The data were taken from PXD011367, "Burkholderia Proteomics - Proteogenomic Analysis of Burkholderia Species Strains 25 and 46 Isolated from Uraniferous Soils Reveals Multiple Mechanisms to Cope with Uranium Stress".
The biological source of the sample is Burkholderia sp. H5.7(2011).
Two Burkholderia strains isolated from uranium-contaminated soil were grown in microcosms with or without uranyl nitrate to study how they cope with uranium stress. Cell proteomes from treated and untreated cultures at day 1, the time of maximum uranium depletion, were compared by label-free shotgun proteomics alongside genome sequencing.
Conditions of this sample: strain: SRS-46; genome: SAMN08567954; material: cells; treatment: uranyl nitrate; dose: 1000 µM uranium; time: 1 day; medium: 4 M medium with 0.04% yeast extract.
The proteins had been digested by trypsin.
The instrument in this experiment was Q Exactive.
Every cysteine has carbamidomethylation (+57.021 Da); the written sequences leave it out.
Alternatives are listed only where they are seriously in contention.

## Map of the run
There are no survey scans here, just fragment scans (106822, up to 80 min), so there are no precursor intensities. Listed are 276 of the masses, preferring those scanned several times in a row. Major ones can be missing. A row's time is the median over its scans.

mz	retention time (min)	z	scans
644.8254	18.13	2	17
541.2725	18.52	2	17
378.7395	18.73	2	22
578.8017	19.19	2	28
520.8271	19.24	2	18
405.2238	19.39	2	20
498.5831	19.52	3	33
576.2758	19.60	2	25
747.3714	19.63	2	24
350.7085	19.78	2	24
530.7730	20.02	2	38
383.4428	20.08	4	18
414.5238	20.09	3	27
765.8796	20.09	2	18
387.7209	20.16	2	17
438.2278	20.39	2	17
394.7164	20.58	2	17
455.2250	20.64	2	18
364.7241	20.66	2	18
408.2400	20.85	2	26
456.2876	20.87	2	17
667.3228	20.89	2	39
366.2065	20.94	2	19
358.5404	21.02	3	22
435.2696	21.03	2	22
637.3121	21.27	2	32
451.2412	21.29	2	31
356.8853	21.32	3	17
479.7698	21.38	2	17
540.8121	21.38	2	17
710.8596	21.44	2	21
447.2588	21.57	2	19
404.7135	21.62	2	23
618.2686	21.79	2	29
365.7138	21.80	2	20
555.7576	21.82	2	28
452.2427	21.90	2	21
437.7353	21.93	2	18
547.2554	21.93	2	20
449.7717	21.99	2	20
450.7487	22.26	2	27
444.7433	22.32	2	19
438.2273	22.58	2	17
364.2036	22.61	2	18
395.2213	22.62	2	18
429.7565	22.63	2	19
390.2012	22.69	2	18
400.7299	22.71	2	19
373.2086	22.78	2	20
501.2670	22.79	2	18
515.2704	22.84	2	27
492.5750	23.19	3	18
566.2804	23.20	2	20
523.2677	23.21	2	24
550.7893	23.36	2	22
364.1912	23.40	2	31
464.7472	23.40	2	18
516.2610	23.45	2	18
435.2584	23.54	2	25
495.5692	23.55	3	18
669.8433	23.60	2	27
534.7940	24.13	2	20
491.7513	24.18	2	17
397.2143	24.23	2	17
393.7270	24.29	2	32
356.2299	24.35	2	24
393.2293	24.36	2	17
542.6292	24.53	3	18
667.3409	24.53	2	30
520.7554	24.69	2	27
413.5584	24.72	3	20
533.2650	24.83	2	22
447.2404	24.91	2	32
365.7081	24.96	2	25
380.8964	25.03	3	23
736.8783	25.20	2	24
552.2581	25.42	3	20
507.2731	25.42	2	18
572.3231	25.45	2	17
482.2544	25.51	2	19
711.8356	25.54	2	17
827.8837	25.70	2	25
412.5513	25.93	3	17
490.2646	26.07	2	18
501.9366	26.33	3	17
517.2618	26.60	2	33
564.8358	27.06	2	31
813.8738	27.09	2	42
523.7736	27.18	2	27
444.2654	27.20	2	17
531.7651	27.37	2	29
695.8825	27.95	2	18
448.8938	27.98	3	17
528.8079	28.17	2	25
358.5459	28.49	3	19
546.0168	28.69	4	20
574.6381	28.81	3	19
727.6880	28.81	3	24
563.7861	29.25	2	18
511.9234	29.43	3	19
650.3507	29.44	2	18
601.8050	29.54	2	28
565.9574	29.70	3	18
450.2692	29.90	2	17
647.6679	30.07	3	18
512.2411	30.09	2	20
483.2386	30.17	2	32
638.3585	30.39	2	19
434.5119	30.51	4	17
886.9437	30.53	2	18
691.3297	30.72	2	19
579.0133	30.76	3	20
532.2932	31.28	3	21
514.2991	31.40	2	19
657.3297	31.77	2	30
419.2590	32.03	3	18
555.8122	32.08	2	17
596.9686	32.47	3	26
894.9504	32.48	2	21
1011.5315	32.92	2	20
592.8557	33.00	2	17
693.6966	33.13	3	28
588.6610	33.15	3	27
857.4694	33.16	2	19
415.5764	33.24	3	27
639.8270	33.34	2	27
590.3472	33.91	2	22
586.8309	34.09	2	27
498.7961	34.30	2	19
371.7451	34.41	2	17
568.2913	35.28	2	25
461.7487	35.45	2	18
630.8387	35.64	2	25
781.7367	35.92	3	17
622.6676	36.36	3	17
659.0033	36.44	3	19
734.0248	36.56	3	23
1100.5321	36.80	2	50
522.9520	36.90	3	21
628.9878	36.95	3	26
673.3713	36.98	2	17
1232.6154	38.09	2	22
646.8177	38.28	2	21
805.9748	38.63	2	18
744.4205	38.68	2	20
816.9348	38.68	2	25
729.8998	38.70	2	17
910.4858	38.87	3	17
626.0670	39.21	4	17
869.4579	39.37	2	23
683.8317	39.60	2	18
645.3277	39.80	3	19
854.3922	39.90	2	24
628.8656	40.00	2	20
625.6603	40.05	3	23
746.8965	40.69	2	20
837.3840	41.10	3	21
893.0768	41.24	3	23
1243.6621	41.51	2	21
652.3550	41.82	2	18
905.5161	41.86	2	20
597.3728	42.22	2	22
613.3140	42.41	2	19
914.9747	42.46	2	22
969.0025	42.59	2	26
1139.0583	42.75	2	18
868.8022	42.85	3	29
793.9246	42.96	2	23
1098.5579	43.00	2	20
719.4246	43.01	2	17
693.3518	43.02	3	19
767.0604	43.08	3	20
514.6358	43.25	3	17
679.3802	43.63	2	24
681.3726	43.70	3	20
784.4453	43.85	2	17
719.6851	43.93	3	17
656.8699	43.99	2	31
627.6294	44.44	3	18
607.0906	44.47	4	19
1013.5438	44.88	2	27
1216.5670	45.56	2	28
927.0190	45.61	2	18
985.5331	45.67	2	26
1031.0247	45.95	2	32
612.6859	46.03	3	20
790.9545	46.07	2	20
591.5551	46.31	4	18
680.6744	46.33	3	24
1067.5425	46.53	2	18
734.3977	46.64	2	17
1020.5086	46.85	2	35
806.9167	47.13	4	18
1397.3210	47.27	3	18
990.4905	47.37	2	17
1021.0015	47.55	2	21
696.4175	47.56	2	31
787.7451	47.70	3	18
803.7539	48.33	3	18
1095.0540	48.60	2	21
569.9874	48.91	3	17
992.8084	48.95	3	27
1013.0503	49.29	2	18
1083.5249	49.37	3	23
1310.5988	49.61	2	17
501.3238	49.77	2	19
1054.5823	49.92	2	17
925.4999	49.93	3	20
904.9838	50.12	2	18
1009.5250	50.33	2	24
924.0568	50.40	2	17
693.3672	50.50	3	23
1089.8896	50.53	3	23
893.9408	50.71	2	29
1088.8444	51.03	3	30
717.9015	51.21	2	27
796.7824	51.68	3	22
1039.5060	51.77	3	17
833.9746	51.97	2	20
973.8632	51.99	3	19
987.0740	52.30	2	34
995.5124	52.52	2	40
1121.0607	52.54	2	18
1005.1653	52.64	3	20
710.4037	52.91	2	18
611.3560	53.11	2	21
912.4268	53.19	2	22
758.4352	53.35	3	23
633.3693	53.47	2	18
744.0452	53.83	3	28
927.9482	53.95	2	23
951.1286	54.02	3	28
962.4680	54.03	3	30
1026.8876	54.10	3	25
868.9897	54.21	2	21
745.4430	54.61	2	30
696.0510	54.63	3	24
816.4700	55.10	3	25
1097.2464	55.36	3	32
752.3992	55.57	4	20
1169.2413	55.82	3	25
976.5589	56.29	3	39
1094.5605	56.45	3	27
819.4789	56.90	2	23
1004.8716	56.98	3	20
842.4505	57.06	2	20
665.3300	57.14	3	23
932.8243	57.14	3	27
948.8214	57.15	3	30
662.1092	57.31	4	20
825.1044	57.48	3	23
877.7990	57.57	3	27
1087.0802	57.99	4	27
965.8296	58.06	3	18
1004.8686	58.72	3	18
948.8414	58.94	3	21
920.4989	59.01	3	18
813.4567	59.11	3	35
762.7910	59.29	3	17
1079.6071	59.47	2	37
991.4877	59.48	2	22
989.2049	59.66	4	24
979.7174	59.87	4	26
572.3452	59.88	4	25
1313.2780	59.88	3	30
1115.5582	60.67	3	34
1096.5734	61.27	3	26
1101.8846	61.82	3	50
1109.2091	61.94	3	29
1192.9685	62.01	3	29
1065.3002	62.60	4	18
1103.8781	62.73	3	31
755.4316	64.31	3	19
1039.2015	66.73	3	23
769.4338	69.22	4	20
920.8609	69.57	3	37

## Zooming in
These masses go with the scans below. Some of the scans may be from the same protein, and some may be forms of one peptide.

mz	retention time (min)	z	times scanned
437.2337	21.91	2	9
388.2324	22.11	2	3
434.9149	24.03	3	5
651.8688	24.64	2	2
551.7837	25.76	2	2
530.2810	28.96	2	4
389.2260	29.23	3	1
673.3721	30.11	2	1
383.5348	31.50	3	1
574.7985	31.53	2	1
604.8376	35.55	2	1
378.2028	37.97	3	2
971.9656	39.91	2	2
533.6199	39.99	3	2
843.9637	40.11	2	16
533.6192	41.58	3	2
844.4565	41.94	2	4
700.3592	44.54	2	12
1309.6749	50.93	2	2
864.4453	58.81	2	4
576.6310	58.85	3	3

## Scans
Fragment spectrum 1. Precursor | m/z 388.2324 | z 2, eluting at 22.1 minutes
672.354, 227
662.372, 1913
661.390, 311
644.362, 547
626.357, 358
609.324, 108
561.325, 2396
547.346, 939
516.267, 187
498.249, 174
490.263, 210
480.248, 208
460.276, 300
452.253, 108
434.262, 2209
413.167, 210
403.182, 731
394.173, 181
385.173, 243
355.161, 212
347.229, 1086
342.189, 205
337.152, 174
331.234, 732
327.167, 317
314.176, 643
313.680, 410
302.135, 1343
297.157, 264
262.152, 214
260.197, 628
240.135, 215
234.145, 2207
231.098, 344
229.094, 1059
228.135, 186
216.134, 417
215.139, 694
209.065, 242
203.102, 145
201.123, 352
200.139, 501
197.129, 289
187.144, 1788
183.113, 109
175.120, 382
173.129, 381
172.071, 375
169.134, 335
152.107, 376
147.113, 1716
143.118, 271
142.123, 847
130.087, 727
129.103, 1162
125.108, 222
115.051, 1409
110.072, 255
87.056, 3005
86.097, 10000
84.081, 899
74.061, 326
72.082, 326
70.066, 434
Suggested sequence: LTTEAIK
Match probability: 99%
Protein: DUF541 domain-containing protein (WS90_17895, A0A103U581, Burkholderia cepacia)
Fragment ions:
mz,ion
147.113,y1
260.197,y2
331.234,y3
460.276,y4
561.325,y5
662.372,y6
215.139,b2
516.267,b5
129.103,y1-H2O
130.087,y1-NH3
644.362,y6-H2O
197.129,b2-H2O
187.144,a2
203.102,internal TT
231.098,internal TE
302.135,internal TEA
403.182,internal TTEA
74.061,Imm-T
84.081,Imm-K-NH3
86.097,Imm-L/I
Another precursor seems to contribute: GGNLSLSK, 2+, precursor 388.22. Ions: b2 115.051, b3 229.094, y2 234.145, y3 347.229, y4 434.262, y5 547.346, y6 661.390

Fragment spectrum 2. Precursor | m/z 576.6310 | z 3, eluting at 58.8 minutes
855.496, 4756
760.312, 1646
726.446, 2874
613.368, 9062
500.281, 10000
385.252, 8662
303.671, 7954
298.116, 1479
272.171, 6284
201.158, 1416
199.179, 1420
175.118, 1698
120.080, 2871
Suggested sequence: EWDSELLELLDIPR
Match probability: 99%
Protein: a variant or close relative of Glycerol kinase (glpK, A0ABD6Q9M5, Burkholderia ubonensis)
Fragment ions:
mz,ion
175.118,y1
272.171,y2
385.252,y3
500.281,y4
613.368,y5
726.446,y6
855.496,y7
760.312,b6
298.116,b2-H2O

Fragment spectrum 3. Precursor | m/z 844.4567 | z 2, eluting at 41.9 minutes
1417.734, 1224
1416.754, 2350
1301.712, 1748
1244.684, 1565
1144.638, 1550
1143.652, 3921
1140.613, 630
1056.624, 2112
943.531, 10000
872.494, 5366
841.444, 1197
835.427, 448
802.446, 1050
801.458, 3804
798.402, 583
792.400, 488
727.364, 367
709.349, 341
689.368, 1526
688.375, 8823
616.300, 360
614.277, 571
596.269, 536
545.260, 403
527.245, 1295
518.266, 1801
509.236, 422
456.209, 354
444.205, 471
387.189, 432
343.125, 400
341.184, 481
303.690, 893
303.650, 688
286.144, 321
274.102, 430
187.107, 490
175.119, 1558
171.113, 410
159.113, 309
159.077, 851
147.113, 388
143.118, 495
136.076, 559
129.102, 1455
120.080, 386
Suggested sequence: TGLN[Deamidated]GTSIAAIGITNQR
Match probability: 99%
Protein: Glycerol kinase (glpK, A0ABD6Q9M5, Burkholderia ubonensis)
Fragment ions:
mz,ion
175.119,y1
518.266,y4
688.375,y6
801.458,y7
872.494,y8
943.531,y9
1056.624,y10
1143.652,y11
1244.684,y12
1301.712,y13
1416.754,y14
159.077,b2
387.189,b4
444.205,b5
545.260,b6
527.245,b6-H2O
614.277,b7-H2O
727.364,b8-H2O
798.402,b9-H2O
143.118,internal GL-CO
171.113,internal GL
274.102,internal N[Deamidated]GT

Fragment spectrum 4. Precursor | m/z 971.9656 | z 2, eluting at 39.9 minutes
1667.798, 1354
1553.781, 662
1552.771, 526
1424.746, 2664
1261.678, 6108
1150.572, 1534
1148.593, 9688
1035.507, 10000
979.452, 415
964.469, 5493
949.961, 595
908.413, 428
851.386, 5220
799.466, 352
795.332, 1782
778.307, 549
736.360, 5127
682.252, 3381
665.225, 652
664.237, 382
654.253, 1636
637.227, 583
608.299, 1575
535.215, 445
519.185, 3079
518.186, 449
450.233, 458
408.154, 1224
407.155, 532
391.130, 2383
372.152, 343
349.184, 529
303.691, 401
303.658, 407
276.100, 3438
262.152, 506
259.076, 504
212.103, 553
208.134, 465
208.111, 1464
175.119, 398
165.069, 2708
Suggested sequence: M[Oxidation]QDQYILALDQGTTSSR
Match probability: 99%
Protein: a variant or close relative of Glycerol kinase (glpK, A0ABD6Q9M5, Burkholderia ubonensis)
Fragment ions:
mz,ion
175.119,y1
262.152,y2
349.184,y3
450.233,y4
608.299,y6
736.360,y7
851.386,y8
964.469,y9
1035.507,y10
1148.593,y11
1261.678,y12
1424.746,y13
1552.771,y14
1667.798,y15
276.100,b2
391.130,b3
519.185,b4
682.252,b5
795.332,b6
908.413,b7
979.452,b8
212.103,b2-CH4SO
259.076,b2-NH3
664.237,b5-H2O
665.225,b5-NH3
778.307,b6-NH3
654.253,a5
372.152,internal QDQ
407.155,internal DQY
535.215,internal QDQY
1553.781,y14 13C

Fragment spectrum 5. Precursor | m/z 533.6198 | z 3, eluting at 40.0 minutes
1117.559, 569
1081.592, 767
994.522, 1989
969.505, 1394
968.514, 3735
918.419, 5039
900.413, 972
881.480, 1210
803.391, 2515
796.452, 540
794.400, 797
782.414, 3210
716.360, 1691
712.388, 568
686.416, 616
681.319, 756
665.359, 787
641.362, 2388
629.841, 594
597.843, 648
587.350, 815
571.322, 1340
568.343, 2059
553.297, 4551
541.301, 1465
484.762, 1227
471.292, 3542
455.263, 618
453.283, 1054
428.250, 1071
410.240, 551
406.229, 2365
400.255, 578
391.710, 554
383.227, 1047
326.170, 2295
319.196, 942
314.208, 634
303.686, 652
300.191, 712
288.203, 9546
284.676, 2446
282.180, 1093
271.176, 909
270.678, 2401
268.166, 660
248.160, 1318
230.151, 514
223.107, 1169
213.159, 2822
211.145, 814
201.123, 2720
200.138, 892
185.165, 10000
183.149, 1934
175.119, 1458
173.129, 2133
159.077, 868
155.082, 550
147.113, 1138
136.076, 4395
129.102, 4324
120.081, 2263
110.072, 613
Suggested sequence: AKTGLPIDSYFSATK
Match probability: 99%
Protein: a variant or close relative of Glycerol kinase (glpK, A0ABD6Q9M5, Burkholderia ubonensis)
Fragment ions:
mz,ion
147.113,y1
248.160,y2
319.196,y3
406.229,y4
553.297,y5
716.360,y6
803.391,y7
918.419,y8
200.138,b2
471.292,b5
568.343,b6
284.676,b6^2
796.452,b8
129.102,y1-H2O
230.151,y2-H2O
900.413,y8-H2O
453.283,b5-H2O
268.166,internal GLP
326.170,internal PID
400.255,internal KTGL
120.081,Imm-F
136.076,Imm-Y

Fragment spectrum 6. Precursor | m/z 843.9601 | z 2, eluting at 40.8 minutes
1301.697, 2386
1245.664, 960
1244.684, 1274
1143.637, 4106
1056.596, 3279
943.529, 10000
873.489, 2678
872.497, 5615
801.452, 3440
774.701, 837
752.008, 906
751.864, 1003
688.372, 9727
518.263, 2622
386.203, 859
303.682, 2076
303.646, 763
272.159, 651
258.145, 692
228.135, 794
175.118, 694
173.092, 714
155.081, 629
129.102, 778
Relative to scan 3, this peptide measures about 0.99 Da lighter. Shared peaks include that scan's y4, y6, y7, y8, y9, y11, y12 and y13. Moved by the same mass: scan 3's b4 to 386.203.
Suggested sequence: TGLNGTSIAAIGITNQR
Match probability: 99%
Protein: Glycerol kinase (glpK, A0ABD6Q9M5, Burkholderia ubonensis)
Fragment ions:
mz,ion
175.118,y1
518.263,y4
688.372,y6
801.452,y7
872.497,y8
943.529,y9
1056.596,y10
1143.637,y11
1244.684,y12
1301.697,y13
272.159,b3
386.203,b4

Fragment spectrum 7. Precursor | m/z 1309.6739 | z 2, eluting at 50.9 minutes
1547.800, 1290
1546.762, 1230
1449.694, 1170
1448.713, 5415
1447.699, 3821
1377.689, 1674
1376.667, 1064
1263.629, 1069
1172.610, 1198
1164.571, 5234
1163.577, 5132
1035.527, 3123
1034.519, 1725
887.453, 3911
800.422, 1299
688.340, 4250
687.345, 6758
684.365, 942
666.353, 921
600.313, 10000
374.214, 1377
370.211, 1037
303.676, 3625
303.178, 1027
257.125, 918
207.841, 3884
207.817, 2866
Suggested sequence: LAGQLSNLM[Oxidation]QVANVEFSLSPEAQR
Match probability: 99%
Protein: DUF541 domain-containing protein (WS90_17895, A0A103U581, Burkholderia cepacia)
Fragment ions:
mz,ion
303.178,y2
374.214,y3
600.313,y5
687.345,y6
800.422,y7
887.453,y8
1034.519,y9
1163.577,y10
1376.667,y12
1447.699,y13
1546.762,y14
370.211,b4
684.365,b7
666.353,b7-H2O
257.125,internal AGQ
1164.571,y10 13C
1448.713,y13 13C

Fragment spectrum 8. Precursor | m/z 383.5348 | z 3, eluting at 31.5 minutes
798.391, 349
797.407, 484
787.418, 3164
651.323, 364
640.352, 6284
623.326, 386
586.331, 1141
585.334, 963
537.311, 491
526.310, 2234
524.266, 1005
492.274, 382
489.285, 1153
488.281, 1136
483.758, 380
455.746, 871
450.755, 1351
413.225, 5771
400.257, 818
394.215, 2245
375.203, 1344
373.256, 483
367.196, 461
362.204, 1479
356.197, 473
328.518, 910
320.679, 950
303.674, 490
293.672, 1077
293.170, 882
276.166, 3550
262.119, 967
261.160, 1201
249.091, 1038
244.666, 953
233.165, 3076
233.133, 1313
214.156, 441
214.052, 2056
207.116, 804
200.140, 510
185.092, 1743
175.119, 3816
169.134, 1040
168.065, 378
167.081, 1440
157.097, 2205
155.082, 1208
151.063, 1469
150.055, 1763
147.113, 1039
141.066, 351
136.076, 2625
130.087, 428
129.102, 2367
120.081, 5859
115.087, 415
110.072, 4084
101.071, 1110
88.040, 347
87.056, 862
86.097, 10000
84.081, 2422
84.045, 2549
Suggested sequence: TM[Oxidation]LFNIHTR
Match probability: 99%
Protein: a variant or close relative of Glycerol kinase (glpK, A0ABD6Q9M5, Burkholderia ubonensis)
Fragment ions:
mz,ion
175.119,y1
276.166,y2
413.225,y3
207.116,y3^2
526.310,y4
640.352,y5
320.679,y5^2
787.418,y6
394.215,y6^2
450.755,y7^2
249.091,b2
623.326,y5-NH3
185.092,b2-CH4SO
362.204,prec-CH4SO^3
233.165,internal LF-CO
261.160,internal LF
262.119,internal FN
375.203,internal LFN
86.097,Imm-L/I
87.056,Imm-N
110.072,Imm-H
120.081,Imm-F

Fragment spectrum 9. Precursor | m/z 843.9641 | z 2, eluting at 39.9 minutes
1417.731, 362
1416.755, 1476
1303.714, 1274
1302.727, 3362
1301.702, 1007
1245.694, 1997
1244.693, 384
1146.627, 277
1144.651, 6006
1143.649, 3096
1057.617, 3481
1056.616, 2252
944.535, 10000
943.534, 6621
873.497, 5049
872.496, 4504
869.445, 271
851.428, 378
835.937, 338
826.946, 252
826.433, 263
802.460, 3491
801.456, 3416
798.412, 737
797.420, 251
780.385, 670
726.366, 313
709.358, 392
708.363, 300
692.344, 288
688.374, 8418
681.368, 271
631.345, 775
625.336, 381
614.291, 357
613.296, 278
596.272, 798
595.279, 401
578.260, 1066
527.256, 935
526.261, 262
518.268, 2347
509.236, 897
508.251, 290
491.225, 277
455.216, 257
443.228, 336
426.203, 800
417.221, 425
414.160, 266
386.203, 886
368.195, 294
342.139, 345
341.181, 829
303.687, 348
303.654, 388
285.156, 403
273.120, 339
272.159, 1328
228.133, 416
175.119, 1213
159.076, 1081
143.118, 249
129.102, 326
Same precursor as scan 6. The peaks in common include that scan's y4, y6, y7, y8, y9, y10, y11 and y12.
Suggested sequence: TGLNGTSIAAIGITNQR
Match probability: 99%
Protein: Glycerol kinase (glpK, A0ABD6Q9M5, Burkholderia ubonensis)
Fragment ions:
mz,ion
175.119,y1
417.221,y3
518.268,y4
688.374,y6
801.456,y7
872.496,y8
943.534,y9
1056.616,y10
1143.649,y11
1244.693,y12
159.076,b2
272.159,b3
386.203,b4
443.228,b5
368.195,b4-H2O
526.261,b6-H2O
613.296,b7-H2O
797.420,b9-H2O
869.445,b10-NH3
228.133,internal LN
273.120,internal NGT
285.156,internal GLN
802.460,y7 13C

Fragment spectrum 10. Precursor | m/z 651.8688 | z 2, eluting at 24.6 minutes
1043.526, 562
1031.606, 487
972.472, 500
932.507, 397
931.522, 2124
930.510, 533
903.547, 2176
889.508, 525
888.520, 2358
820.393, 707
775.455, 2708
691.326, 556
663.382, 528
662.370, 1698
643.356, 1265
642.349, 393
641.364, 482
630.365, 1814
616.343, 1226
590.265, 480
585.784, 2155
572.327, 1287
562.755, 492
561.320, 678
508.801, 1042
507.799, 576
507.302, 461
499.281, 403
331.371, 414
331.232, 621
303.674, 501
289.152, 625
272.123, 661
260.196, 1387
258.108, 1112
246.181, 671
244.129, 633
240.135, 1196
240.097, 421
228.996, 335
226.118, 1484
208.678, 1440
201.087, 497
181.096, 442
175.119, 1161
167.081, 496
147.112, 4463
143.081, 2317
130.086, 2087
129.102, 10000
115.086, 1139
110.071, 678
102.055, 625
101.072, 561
Compared with scan 1, the neutral mass is about 527.27 Da heavier. The peaks in common include that scan's y1, y2, y3, y5 and y6. Shifted by that mass: that scan's b5 to 1043.526 (b10 here).
Suggested sequence: AAEQKLTTEAIK
Match probability: 99%
Protein: DUF541 domain-containing protein (WS90_17895, A0A103U581, Burkholderia cepacia)
Fragment ions:
mz,ion
147.112,y1
260.196,y2
331.232,y3
561.320,y5
662.370,y6
775.455,y7
903.547,y8
1031.606,y9
616.343,y11^2
143.081,b2
272.123,b3
641.364,b6
1043.526,b10
129.102,y1-H2O
130.086,y1-NH3
507.302,y9-H2O^2
507.799,y9-NH3^2
115.086,a2
244.129,a3
643.356,prec-NH3^2
201.087,internal AE
240.097,internal EQ-H2O
258.108,internal EQ
101.072,Imm-Q
102.055,Imm-E

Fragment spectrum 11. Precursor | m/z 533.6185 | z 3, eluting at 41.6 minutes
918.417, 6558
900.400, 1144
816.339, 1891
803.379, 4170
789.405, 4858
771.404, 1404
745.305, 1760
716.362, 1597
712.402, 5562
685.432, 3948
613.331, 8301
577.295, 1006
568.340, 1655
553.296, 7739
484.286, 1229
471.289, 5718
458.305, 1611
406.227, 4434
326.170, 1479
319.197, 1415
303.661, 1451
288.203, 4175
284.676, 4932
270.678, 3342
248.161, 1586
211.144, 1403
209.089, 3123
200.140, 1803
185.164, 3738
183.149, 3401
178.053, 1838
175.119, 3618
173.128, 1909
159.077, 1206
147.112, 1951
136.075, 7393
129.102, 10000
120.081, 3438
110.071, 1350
The same precursor as scan 5, but 2 min later. Recurring here: scan 5's y1, y2, y3, y4, y5, y6, y7 and y8.
Suggested sequence: AKTGLPIDSYFSATK
Match probability: 99%
Protein: a variant or close relative of Glycerol kinase (glpK, A0ABD6Q9M5, Burkholderia ubonensis)
Fragment ions:
mz,ion
147.112,y1
248.161,y2
319.197,y3
406.227,y4
553.296,y5
716.362,y6
803.379,y7
918.417,y8
200.140,b2
471.289,b5
568.340,b6
284.676,b6^2
129.102,y1-H2O
900.400,y8-H2O
159.077,internal TG
183.149,internal LP-CO
211.144,internal LP
326.170,internal PID
120.081,Imm-F
136.075,Imm-Y

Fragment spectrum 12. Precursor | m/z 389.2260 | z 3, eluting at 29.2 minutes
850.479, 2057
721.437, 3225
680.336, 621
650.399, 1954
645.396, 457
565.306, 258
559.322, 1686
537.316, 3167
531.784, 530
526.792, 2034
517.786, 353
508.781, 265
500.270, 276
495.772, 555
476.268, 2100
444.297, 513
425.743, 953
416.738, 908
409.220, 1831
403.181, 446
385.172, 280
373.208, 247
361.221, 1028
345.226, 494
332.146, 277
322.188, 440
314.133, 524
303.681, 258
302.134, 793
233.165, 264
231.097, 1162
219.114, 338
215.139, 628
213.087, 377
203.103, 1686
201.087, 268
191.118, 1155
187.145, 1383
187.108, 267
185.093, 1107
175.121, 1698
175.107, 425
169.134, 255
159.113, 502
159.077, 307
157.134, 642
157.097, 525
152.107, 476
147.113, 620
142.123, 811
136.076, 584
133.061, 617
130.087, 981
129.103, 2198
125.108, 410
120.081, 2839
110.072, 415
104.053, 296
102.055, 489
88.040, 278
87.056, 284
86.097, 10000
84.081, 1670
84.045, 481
Against scan 1, this peptide measures about 390.21 Da heavier. Shared peaks include that scan's b2. Shifted by that mass: scan 1's y1 to 537.316 (y4 here), y2 to 650.399 (y5 here), y3 to 721.437 (y6 here), y4 to 850.479 (y7 here).
Suggested sequence: LTTEAIKSFR
Match probability: 99%
Protein: DUF541 domain-containing protein (WS90_17895, A0A103U581, Burkholderia cepacia)
Fragment ions:
mz,ion
175.121,y1
322.188,y2
409.220,y3
537.316,y4
650.399,y5
721.437,y6
361.221,y6^2
850.479,y7
425.743,y7^2
476.268,y8^2
526.792,y9^2
215.139,b2
416.738,y7-H2O^2
517.786,y9-H2O^2
187.145,a2
175.107,internal TT-CO
185.093,internal TT-H2O
201.087,internal EA
203.103,internal TT
213.087,internal TE-H2O
231.097,internal TE
302.134,internal TEA
314.133,internal TTE-H2O
332.146,internal TTE
403.181,internal TTEA
84.045,Imm-E-H2O
84.081,Imm-K-NH3
86.097,Imm-L/I
102.055,Imm-E
120.081,Imm-F

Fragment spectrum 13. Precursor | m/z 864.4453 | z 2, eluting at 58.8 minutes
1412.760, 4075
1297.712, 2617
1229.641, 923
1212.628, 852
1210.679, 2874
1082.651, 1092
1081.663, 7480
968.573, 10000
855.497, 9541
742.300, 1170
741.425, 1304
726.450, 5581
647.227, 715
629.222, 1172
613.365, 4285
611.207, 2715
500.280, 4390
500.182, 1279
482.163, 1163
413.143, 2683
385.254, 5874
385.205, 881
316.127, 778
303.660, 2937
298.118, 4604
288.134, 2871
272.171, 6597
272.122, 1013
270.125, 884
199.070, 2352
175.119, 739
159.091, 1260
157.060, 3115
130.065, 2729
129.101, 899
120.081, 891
The same neutral mass as scan 2, in a different charge state and at about the same time. The peaks in common include scan 2's y1, y2, y3, y4, y5, y6 and y7.
Suggested sequence: EWDSELLELLDIPR
Match probability: 99%
Protein: a variant or close relative of Glycerol kinase (glpK, A0ABD6Q9M5, Burkholderia ubonensis)
Fragment ions:
mz,ion
175.119,y1
272.171,y2
385.254,y3
500.280,y4
613.365,y5
726.450,y6
855.497,y7
968.573,y8
1081.663,y9
1412.760,y12
316.127,b2
647.227,b5
298.118,b2-H2O
413.143,b3-H2O
500.182,b4-H2O
629.222,b5-H2O
742.300,b6-H2O
288.134,a2
159.091,Imm-W

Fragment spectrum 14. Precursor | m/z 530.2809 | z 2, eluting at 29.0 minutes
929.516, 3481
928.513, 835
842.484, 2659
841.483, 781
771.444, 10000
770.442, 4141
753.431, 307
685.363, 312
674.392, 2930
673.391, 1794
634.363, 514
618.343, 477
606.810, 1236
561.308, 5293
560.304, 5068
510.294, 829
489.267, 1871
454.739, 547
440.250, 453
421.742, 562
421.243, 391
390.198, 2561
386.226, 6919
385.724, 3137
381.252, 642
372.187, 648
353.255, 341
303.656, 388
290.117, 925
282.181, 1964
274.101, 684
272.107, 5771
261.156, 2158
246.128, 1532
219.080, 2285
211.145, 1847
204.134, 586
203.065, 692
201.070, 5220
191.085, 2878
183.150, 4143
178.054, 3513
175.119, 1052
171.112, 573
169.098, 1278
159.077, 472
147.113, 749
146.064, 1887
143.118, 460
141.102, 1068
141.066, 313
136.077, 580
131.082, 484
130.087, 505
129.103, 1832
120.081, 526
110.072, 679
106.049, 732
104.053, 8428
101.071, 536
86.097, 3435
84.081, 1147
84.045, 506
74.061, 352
Suggested sequence: MSAPIAVEGGK
Match probability: 99%
Protein: DUF541 domain-containing protein (WS90_17895, A0A103U581, Burkholderia cepacia)
Fragment ions:
mz,ion
147.113,y1
204.134,y2
261.156,y3
390.198,y4
489.267,y5
560.304,y6
673.391,y7
770.442,y8
385.724,y8^2
841.483,y9
421.243,y9^2
928.513,y10
219.080,b2
290.117,b3
129.103,y1-H2O
130.087,y1-NH3
372.187,y4-H2O
201.070,b2-H2O
272.107,b3-H2O
191.085,a2
131.082,internal SA-CO
141.066,internal SA-H2O
141.102,internal AP-CO
143.118,internal AV-CO
159.077,internal SA
169.098,internal AP
171.112,internal AV
183.150,internal PI-CO
211.145,internal PI
282.181,internal API
381.252,internal PIAV
510.294,internal PIAVE
84.045,Imm-E-H2O
84.081,Imm-K-NH3
86.097,Imm-L/I
104.053,Imm-M

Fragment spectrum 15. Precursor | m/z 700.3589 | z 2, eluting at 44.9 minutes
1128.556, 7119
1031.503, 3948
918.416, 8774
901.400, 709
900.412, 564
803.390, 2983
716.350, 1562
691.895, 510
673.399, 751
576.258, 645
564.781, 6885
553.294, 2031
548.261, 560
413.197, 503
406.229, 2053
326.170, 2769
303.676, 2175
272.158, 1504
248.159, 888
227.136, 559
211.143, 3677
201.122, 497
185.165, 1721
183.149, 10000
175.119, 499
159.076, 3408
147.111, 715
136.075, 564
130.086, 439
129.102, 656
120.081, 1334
Against scan 11, the neutral mass is about 199.13 Da lighter. Shared peaks include that scan's y1, y2, y4, y5, y6, y7 and y8. Moved by the same mass: that scan's b5 to 272.158 (b3 here).
Suggested sequence: TGLPIDSYFSATK
Match probability: 99%
Protein: a variant or close relative of Glycerol kinase (glpK, A0ABD6Q9M5, Burkholderia ubonensis)
Fragment ions:
mz,ion
147.111,y1
248.159,y2
406.229,y4
553.294,y5
716.350,y6
803.390,y7
918.416,y8
1031.503,y9
1128.556,y10
564.781,y10^2
159.076,b2
272.158,b3
129.102,y1-H2O
130.086,y1-NH3
900.412,y8-H2O
901.400,y8-NH3
183.149,internal LP-CO
211.143,internal LP
326.170,internal PID
120.081,Imm-F
136.075,Imm-Y

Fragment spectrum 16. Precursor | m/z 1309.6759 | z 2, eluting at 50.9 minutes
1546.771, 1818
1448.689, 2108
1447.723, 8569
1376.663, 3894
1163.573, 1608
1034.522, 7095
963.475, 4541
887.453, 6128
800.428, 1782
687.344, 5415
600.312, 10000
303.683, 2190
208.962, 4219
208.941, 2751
Same precursor as scan 7 and at about the same time. Shared peaks include that scan's y6, y7, y8, y9, y10, y12, y13 and y14.
Suggested sequence: LAGQLSNLM[Oxidation]QVANVEFSLSPEAQR
Match probability: 90%
Protein: DUF541 domain-containing protein (WS90_17895, A0A103U581, Burkholderia cepacia)
Fragment ions:
mz,ion
600.312,y5
687.344,y6
800.428,y7
887.453,y8
1034.522,y9
1163.573,y10
1376.663,y12
1447.723,y13
1546.771,y14

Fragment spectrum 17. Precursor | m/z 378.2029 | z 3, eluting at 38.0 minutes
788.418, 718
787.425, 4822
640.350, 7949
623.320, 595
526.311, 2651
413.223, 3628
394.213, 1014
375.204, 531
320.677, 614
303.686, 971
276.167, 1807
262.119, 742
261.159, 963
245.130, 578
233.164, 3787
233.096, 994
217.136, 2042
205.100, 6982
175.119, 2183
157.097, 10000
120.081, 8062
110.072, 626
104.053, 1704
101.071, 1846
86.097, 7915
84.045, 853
Against scan 8, the neutral mass is about 16.00 Da lighter. The peaks in common include scan 8's y1, y2, y3, y4, y5, y5^2, y6 and y6^2. Shifted by that mass: that scan's b2 to 233.096.
Suggested sequence: TMLFNIHTR
Match probability: 99%
Protein: a variant or close relative of Glycerol kinase (glpK, A0ABD6Q9M5, Burkholderia ubonensis)
Fragment ions:
mz,ion
175.119,y1
276.167,y2
413.223,y3
526.311,y4
640.350,y5
320.677,y5^2
787.425,y6
394.213,y6^2
233.096,b2
623.320,y5-NH3
205.100,a2
217.136,internal ML-CO
233.164,internal LF-CO
245.130,internal ML
261.159,internal LF
262.119,internal FN
375.204,internal LFN
86.097,Imm-L/I
104.053,Imm-M
110.072,Imm-H
120.081,Imm-F

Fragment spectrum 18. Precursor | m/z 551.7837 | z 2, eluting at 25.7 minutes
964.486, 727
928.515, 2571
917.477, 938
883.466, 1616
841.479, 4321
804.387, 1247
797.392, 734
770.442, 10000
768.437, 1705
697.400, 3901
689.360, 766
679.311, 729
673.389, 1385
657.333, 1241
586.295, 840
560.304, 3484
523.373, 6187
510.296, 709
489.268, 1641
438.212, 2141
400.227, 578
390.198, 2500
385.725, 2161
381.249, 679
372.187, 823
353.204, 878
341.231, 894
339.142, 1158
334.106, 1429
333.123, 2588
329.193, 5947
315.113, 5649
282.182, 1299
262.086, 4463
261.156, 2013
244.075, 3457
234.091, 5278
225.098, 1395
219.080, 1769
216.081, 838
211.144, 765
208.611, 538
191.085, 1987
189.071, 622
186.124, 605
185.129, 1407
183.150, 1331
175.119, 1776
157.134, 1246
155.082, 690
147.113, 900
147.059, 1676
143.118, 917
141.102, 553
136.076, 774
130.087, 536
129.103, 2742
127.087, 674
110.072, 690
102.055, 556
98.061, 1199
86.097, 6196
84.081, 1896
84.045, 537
Compared with scan 14, the neutral mass is about 43.01 Da heavier. Recurring here: scan 14's y4, y5, y6, y7, y8, y8^2, y9 and y10. Shifted by that mass: that scan's b2 to 262.086, b3 to 333.123.
Suggested sequence: [Carbamyl]-MSAPIAVEGGK
Match probability: 85%
Protein: DUF541 domain-containing protein (WS90_17895, A0A103U581, Burkholderia cepacia)
Fragment ions:
mz,ion
147.113,y1
261.156,y3
390.198,y4
489.268,y5
560.304,y6
673.389,y7
770.442,y8
385.725,y8^2
841.479,y9
928.515,y10
262.086,b2
333.123,b3
129.103,y1-H2O
130.087,y1-NH3
186.124,y2-H2O
372.187,y4-H2O
244.075,b2-H2O
315.113,b3-H2O
147.059,a1
234.091,a2
157.134,internal IA-CO
183.150,internal PI-CO
185.129,internal IA
211.144,internal PI
282.182,internal API
381.249,internal PIAV
510.296,internal PIAVE
84.045,Imm-E-H2O
84.081,Imm-K-NH3
86.097,Imm-L/I
102.055,Imm-E

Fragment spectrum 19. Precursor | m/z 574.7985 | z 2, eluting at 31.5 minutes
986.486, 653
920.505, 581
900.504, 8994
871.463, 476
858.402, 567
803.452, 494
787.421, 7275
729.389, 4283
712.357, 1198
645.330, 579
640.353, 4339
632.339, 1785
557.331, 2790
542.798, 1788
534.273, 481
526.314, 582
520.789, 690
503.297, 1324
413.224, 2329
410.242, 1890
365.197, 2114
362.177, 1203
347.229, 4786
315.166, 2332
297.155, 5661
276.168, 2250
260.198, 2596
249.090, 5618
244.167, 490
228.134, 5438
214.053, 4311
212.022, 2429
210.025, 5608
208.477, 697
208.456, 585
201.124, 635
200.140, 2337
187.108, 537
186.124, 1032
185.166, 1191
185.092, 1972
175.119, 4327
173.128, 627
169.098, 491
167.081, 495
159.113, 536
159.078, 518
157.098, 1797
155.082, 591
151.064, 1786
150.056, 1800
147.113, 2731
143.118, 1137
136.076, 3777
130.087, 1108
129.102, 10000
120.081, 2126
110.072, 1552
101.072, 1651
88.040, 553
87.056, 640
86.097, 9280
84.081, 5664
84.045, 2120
The same neutral mass as scan 8, in a different charge state and at about the same time. Recurring here: scan 8's b2, y1, y2, y3, y4, y5 and y6.
Suggested sequence: TM[Oxidation]LFNIHTR
Match probability: 99%
Protein: a variant or close relative of Glycerol kinase (glpK, A0ABD6Q9M5, Burkholderia ubonensis)
Fragment ions:
mz,ion
175.119,y1
276.168,y2
413.224,y3
526.314,y4
640.353,y5
787.421,y6
900.504,y7
249.090,b2
362.177,b3
185.092,b2-CH4SO
542.798,prec-CH4SO^2
86.097,Imm-L/I
87.056,Imm-N
110.072,Imm-H
120.081,Imm-F

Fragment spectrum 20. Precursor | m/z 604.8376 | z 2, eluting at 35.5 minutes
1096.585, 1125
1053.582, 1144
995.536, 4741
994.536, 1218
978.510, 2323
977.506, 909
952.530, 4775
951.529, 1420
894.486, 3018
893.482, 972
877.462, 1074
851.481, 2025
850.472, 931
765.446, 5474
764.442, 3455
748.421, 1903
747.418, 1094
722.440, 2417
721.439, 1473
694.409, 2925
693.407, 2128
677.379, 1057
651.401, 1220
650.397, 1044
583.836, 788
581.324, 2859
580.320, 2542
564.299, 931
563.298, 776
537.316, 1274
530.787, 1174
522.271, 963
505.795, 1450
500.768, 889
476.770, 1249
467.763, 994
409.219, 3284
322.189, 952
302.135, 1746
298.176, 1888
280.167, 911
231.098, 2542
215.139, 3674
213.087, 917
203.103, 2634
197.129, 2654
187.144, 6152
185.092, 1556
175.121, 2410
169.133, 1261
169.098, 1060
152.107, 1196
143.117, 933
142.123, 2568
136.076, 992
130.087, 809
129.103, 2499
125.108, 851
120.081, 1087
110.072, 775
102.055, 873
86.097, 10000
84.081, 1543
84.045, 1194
Relative to scan 12, this peptide measures about 43.00 Da heavier. Shared peaks include scan 12's b2, y1, y2 and y3. Moved by the same mass: that scan's y4 to 580.320, y5 to 693.407, y6 to 764.442, y7 to 893.482.
Suggested sequence: LTTEAIK[Carbamyl]SFR
Match probability: 90%
Protein: DUF541 domain-containing protein (WS90_17895, A0A103U581, Burkholderia cepacia)
Fragment ions:
mz,ion
175.121,y1
322.189,y2
409.219,y3
580.320,y4
693.407,y5
764.442,y6
893.482,y7
994.536,y8
215.139,b2
563.298,y4-NH3
747.418,y6-NH3
977.506,y8-NH3
197.129,b2-H2O
298.176,b3-H2O
187.144,a2
302.135,internal TEA
84.045,Imm-E-H2O
86.097,Imm-L/I
102.055,Imm-E
120.081,Imm-F

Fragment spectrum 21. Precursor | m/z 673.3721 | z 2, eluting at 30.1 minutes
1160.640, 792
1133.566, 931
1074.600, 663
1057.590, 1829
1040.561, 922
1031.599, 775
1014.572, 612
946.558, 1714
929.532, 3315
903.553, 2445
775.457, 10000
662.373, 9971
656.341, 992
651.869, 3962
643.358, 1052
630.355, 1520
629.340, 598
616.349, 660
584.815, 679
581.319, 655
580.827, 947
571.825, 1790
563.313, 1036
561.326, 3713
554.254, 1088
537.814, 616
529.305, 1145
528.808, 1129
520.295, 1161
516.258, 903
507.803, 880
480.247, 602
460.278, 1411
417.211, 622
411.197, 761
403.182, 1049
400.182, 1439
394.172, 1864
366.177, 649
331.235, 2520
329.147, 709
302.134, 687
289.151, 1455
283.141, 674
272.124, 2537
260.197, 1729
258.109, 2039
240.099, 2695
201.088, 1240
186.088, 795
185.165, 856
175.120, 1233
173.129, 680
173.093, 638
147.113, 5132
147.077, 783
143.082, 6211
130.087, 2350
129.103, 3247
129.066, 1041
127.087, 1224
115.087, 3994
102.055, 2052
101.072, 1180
Against scan 10, the neutral mass is about 43.01 Da heavier. Shared peaks include scan 10's b2, b3, y1, y2, y3, y5, y6 and y7. Moved by the same mass: that scan's y8 to 946.558.
Suggested sequence: AAEQK[Carbamyl]LTTEAIK
Match probability: 90%
Protein: DUF541 domain-containing protein (WS90_17895, A0A103U581, Burkholderia cepacia)
Fragment ions:
mz,ion
147.113,y1
260.197,y2
331.235,y3
460.278,y4
561.326,y5
662.373,y6
775.457,y7
946.558,y8
537.814,y9^2
143.082,b2
272.124,b3
400.182,b4
129.103,y1-H2O
130.087,y1-NH3
929.532,y8-NH3
1057.590,y9-NH3
528.808,y9-H2O^2
629.340,y11-NH3^2
554.254,b5-NH3
115.087,a2
173.093,internal AE-CO
201.088,internal AE
240.099,internal EQ-H2O
258.109,internal EQ
302.134,internal TEA
329.147,internal AEQ
403.182,internal TTEA
101.072,Imm-Q
102.055,Imm-E
529.305,y9-H2O^2 13C

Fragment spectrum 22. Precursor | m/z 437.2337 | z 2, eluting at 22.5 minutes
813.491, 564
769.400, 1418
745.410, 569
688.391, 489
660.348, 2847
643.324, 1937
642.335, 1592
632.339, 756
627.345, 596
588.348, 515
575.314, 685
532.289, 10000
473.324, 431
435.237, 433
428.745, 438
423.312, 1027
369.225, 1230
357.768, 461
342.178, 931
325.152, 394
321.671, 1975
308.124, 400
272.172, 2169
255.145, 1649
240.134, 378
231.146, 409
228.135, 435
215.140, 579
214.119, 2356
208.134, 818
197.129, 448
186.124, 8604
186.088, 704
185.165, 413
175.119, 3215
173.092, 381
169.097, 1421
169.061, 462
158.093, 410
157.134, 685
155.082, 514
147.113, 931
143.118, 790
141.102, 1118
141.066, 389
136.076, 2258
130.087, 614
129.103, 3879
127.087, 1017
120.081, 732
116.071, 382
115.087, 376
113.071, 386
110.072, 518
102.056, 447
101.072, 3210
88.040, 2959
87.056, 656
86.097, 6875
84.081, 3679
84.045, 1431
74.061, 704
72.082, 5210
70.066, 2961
Suggested sequence: NVQPYPR
Match probability: 98%
Protein: DUF541 domain-containing protein (WS90_17895, A0A103U581, Burkholderia cepacia)
Fragment ions:
mz,ion
175.119,y1
272.172,y2
435.237,y3
532.289,y4
660.348,y5
214.119,b2
342.178,b3
158.093,y1-NH3
255.145,y2-NH3
643.324,y5-NH3
325.152,b3-NH3
87.056,a1
186.124,a2
228.135,internal VQ
70.066,Imm-P
72.082,Imm-V
84.045,Imm-Q-NH3
101.072,Imm-Q
136.076,Imm-Y

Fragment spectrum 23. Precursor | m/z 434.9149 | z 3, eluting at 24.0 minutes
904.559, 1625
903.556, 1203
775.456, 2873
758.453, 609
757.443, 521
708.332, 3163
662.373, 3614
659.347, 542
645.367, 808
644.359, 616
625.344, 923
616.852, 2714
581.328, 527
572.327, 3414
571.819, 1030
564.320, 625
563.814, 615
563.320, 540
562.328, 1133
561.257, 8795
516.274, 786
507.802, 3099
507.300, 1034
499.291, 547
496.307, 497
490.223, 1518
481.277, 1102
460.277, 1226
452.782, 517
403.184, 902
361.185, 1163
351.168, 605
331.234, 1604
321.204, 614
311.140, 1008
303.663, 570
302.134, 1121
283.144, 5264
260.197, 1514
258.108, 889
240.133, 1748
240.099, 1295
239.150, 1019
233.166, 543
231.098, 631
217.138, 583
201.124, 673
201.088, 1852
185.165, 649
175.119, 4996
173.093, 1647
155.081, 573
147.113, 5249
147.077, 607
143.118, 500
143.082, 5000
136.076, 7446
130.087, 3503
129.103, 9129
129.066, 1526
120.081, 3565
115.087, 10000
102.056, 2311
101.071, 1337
The same neutral mass as scan 10, in a different charge state. The peaks in common include scan 10's b2, y1, y2, y3, y6, y7 and y8.
Suggested sequence: AAEQKLTTEAIK
Match probability: 99%
Protein: DUF541 domain-containing protein (WS90_17895, A0A103U581, Burkholderia cepacia)
Fragment ions:
mz,ion
147.113,y1
260.197,y2
331.234,y3
460.277,y4
662.373,y6
775.456,y7
903.556,y8
143.082,b2
129.103,y1-H2O
130.087,y1-NH3
644.359,y6-H2O
757.443,y7-H2O
507.300,y9-H2O^2
571.819,y10-H2O^2
115.087,a2
302.134,internal TEA
403.184,internal TTEA
499.291,internal EQKL
101.071,Imm-Q
102.056,Imm-E

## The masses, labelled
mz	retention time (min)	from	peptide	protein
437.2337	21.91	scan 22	NVQPYPR	DUF541 domain-containing protein (A0A103U581)
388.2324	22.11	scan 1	LTTEAIK	DUF541 domain-containing protein (A0A103U581)
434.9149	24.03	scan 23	AAEQKLTTEAIK	DUF541 domain-containing protein (A0A103U581)
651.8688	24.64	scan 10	AAEQKLTTEAIK	DUF541 domain-containing protein (A0A103U581)
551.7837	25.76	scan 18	[Carbamyl]-MSAPIAVEGGK	DUF541 domain-containing protein (A0A103U581)
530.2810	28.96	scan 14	MSAPIAVEGGK	DUF541 domain-containing protein (A0A103U581)
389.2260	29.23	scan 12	LTTEAIKSFR	DUF541 domain-containing protein (A0A103U581)
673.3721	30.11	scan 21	AAEQK[Carbamyl]LTTEAIK	DUF541 domain-containing protein (A0A103U581)
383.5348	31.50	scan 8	TM[Oxidation]LFNIHTR	a variant or close relative of glpK
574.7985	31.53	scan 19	TM[Oxidation]LFNIHTR	a variant or close relative of glpK
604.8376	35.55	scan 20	LTTEAIK[Carbamyl]SFR	DUF541 domain-containing protein (A0A103U581)
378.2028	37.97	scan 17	TMLFNIHTR	a variant or close relative of glpK
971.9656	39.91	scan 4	M[Oxidation]QDQYILALDQGTTSSR	a variant or close relative of glpK
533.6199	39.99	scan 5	AKTGLPIDSYFSATK	a variant or close relative of glpK
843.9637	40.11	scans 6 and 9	TGLNGTSIAAIGITNQR	glpK
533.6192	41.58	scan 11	AKTGLPIDSYFSATK	a variant or close relative of glpK
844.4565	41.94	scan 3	TGLN[Deamidated]GTSIAAIGITNQR	glpK
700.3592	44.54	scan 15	TGLPIDSYFSATK	a variant or close relative of glpK
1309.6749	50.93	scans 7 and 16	LAGQLSNLM[Oxidation]QVANVEFSLSPEAQR	DUF541 domain-containing protein (A0A103U581)
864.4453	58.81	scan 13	EWDSELLELLDIPR	a variant or close relative of glpK
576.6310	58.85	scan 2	EWDSELLELLDIPR	a variant or close relative of glpK

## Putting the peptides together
- Scans 1, 7, 10, 12, 14, 16, 18, 20, 21, 22 and 23: 6 peptides of DUF541 domain-containing protein (WS90_17895, A0A103U581, Burkholderia cepacia). These scans cover residues 137-175, 202-208 and 222-232 of its 246 residues.
- Scans 2, 3, 4, 5, 6, 8, 9, 11, 13, 15, 17 and 19: 6 peptides of Glycerol kinase (glpK, A0ABD6Q9M5, Burkholderia ubonensis) or of its close relatives.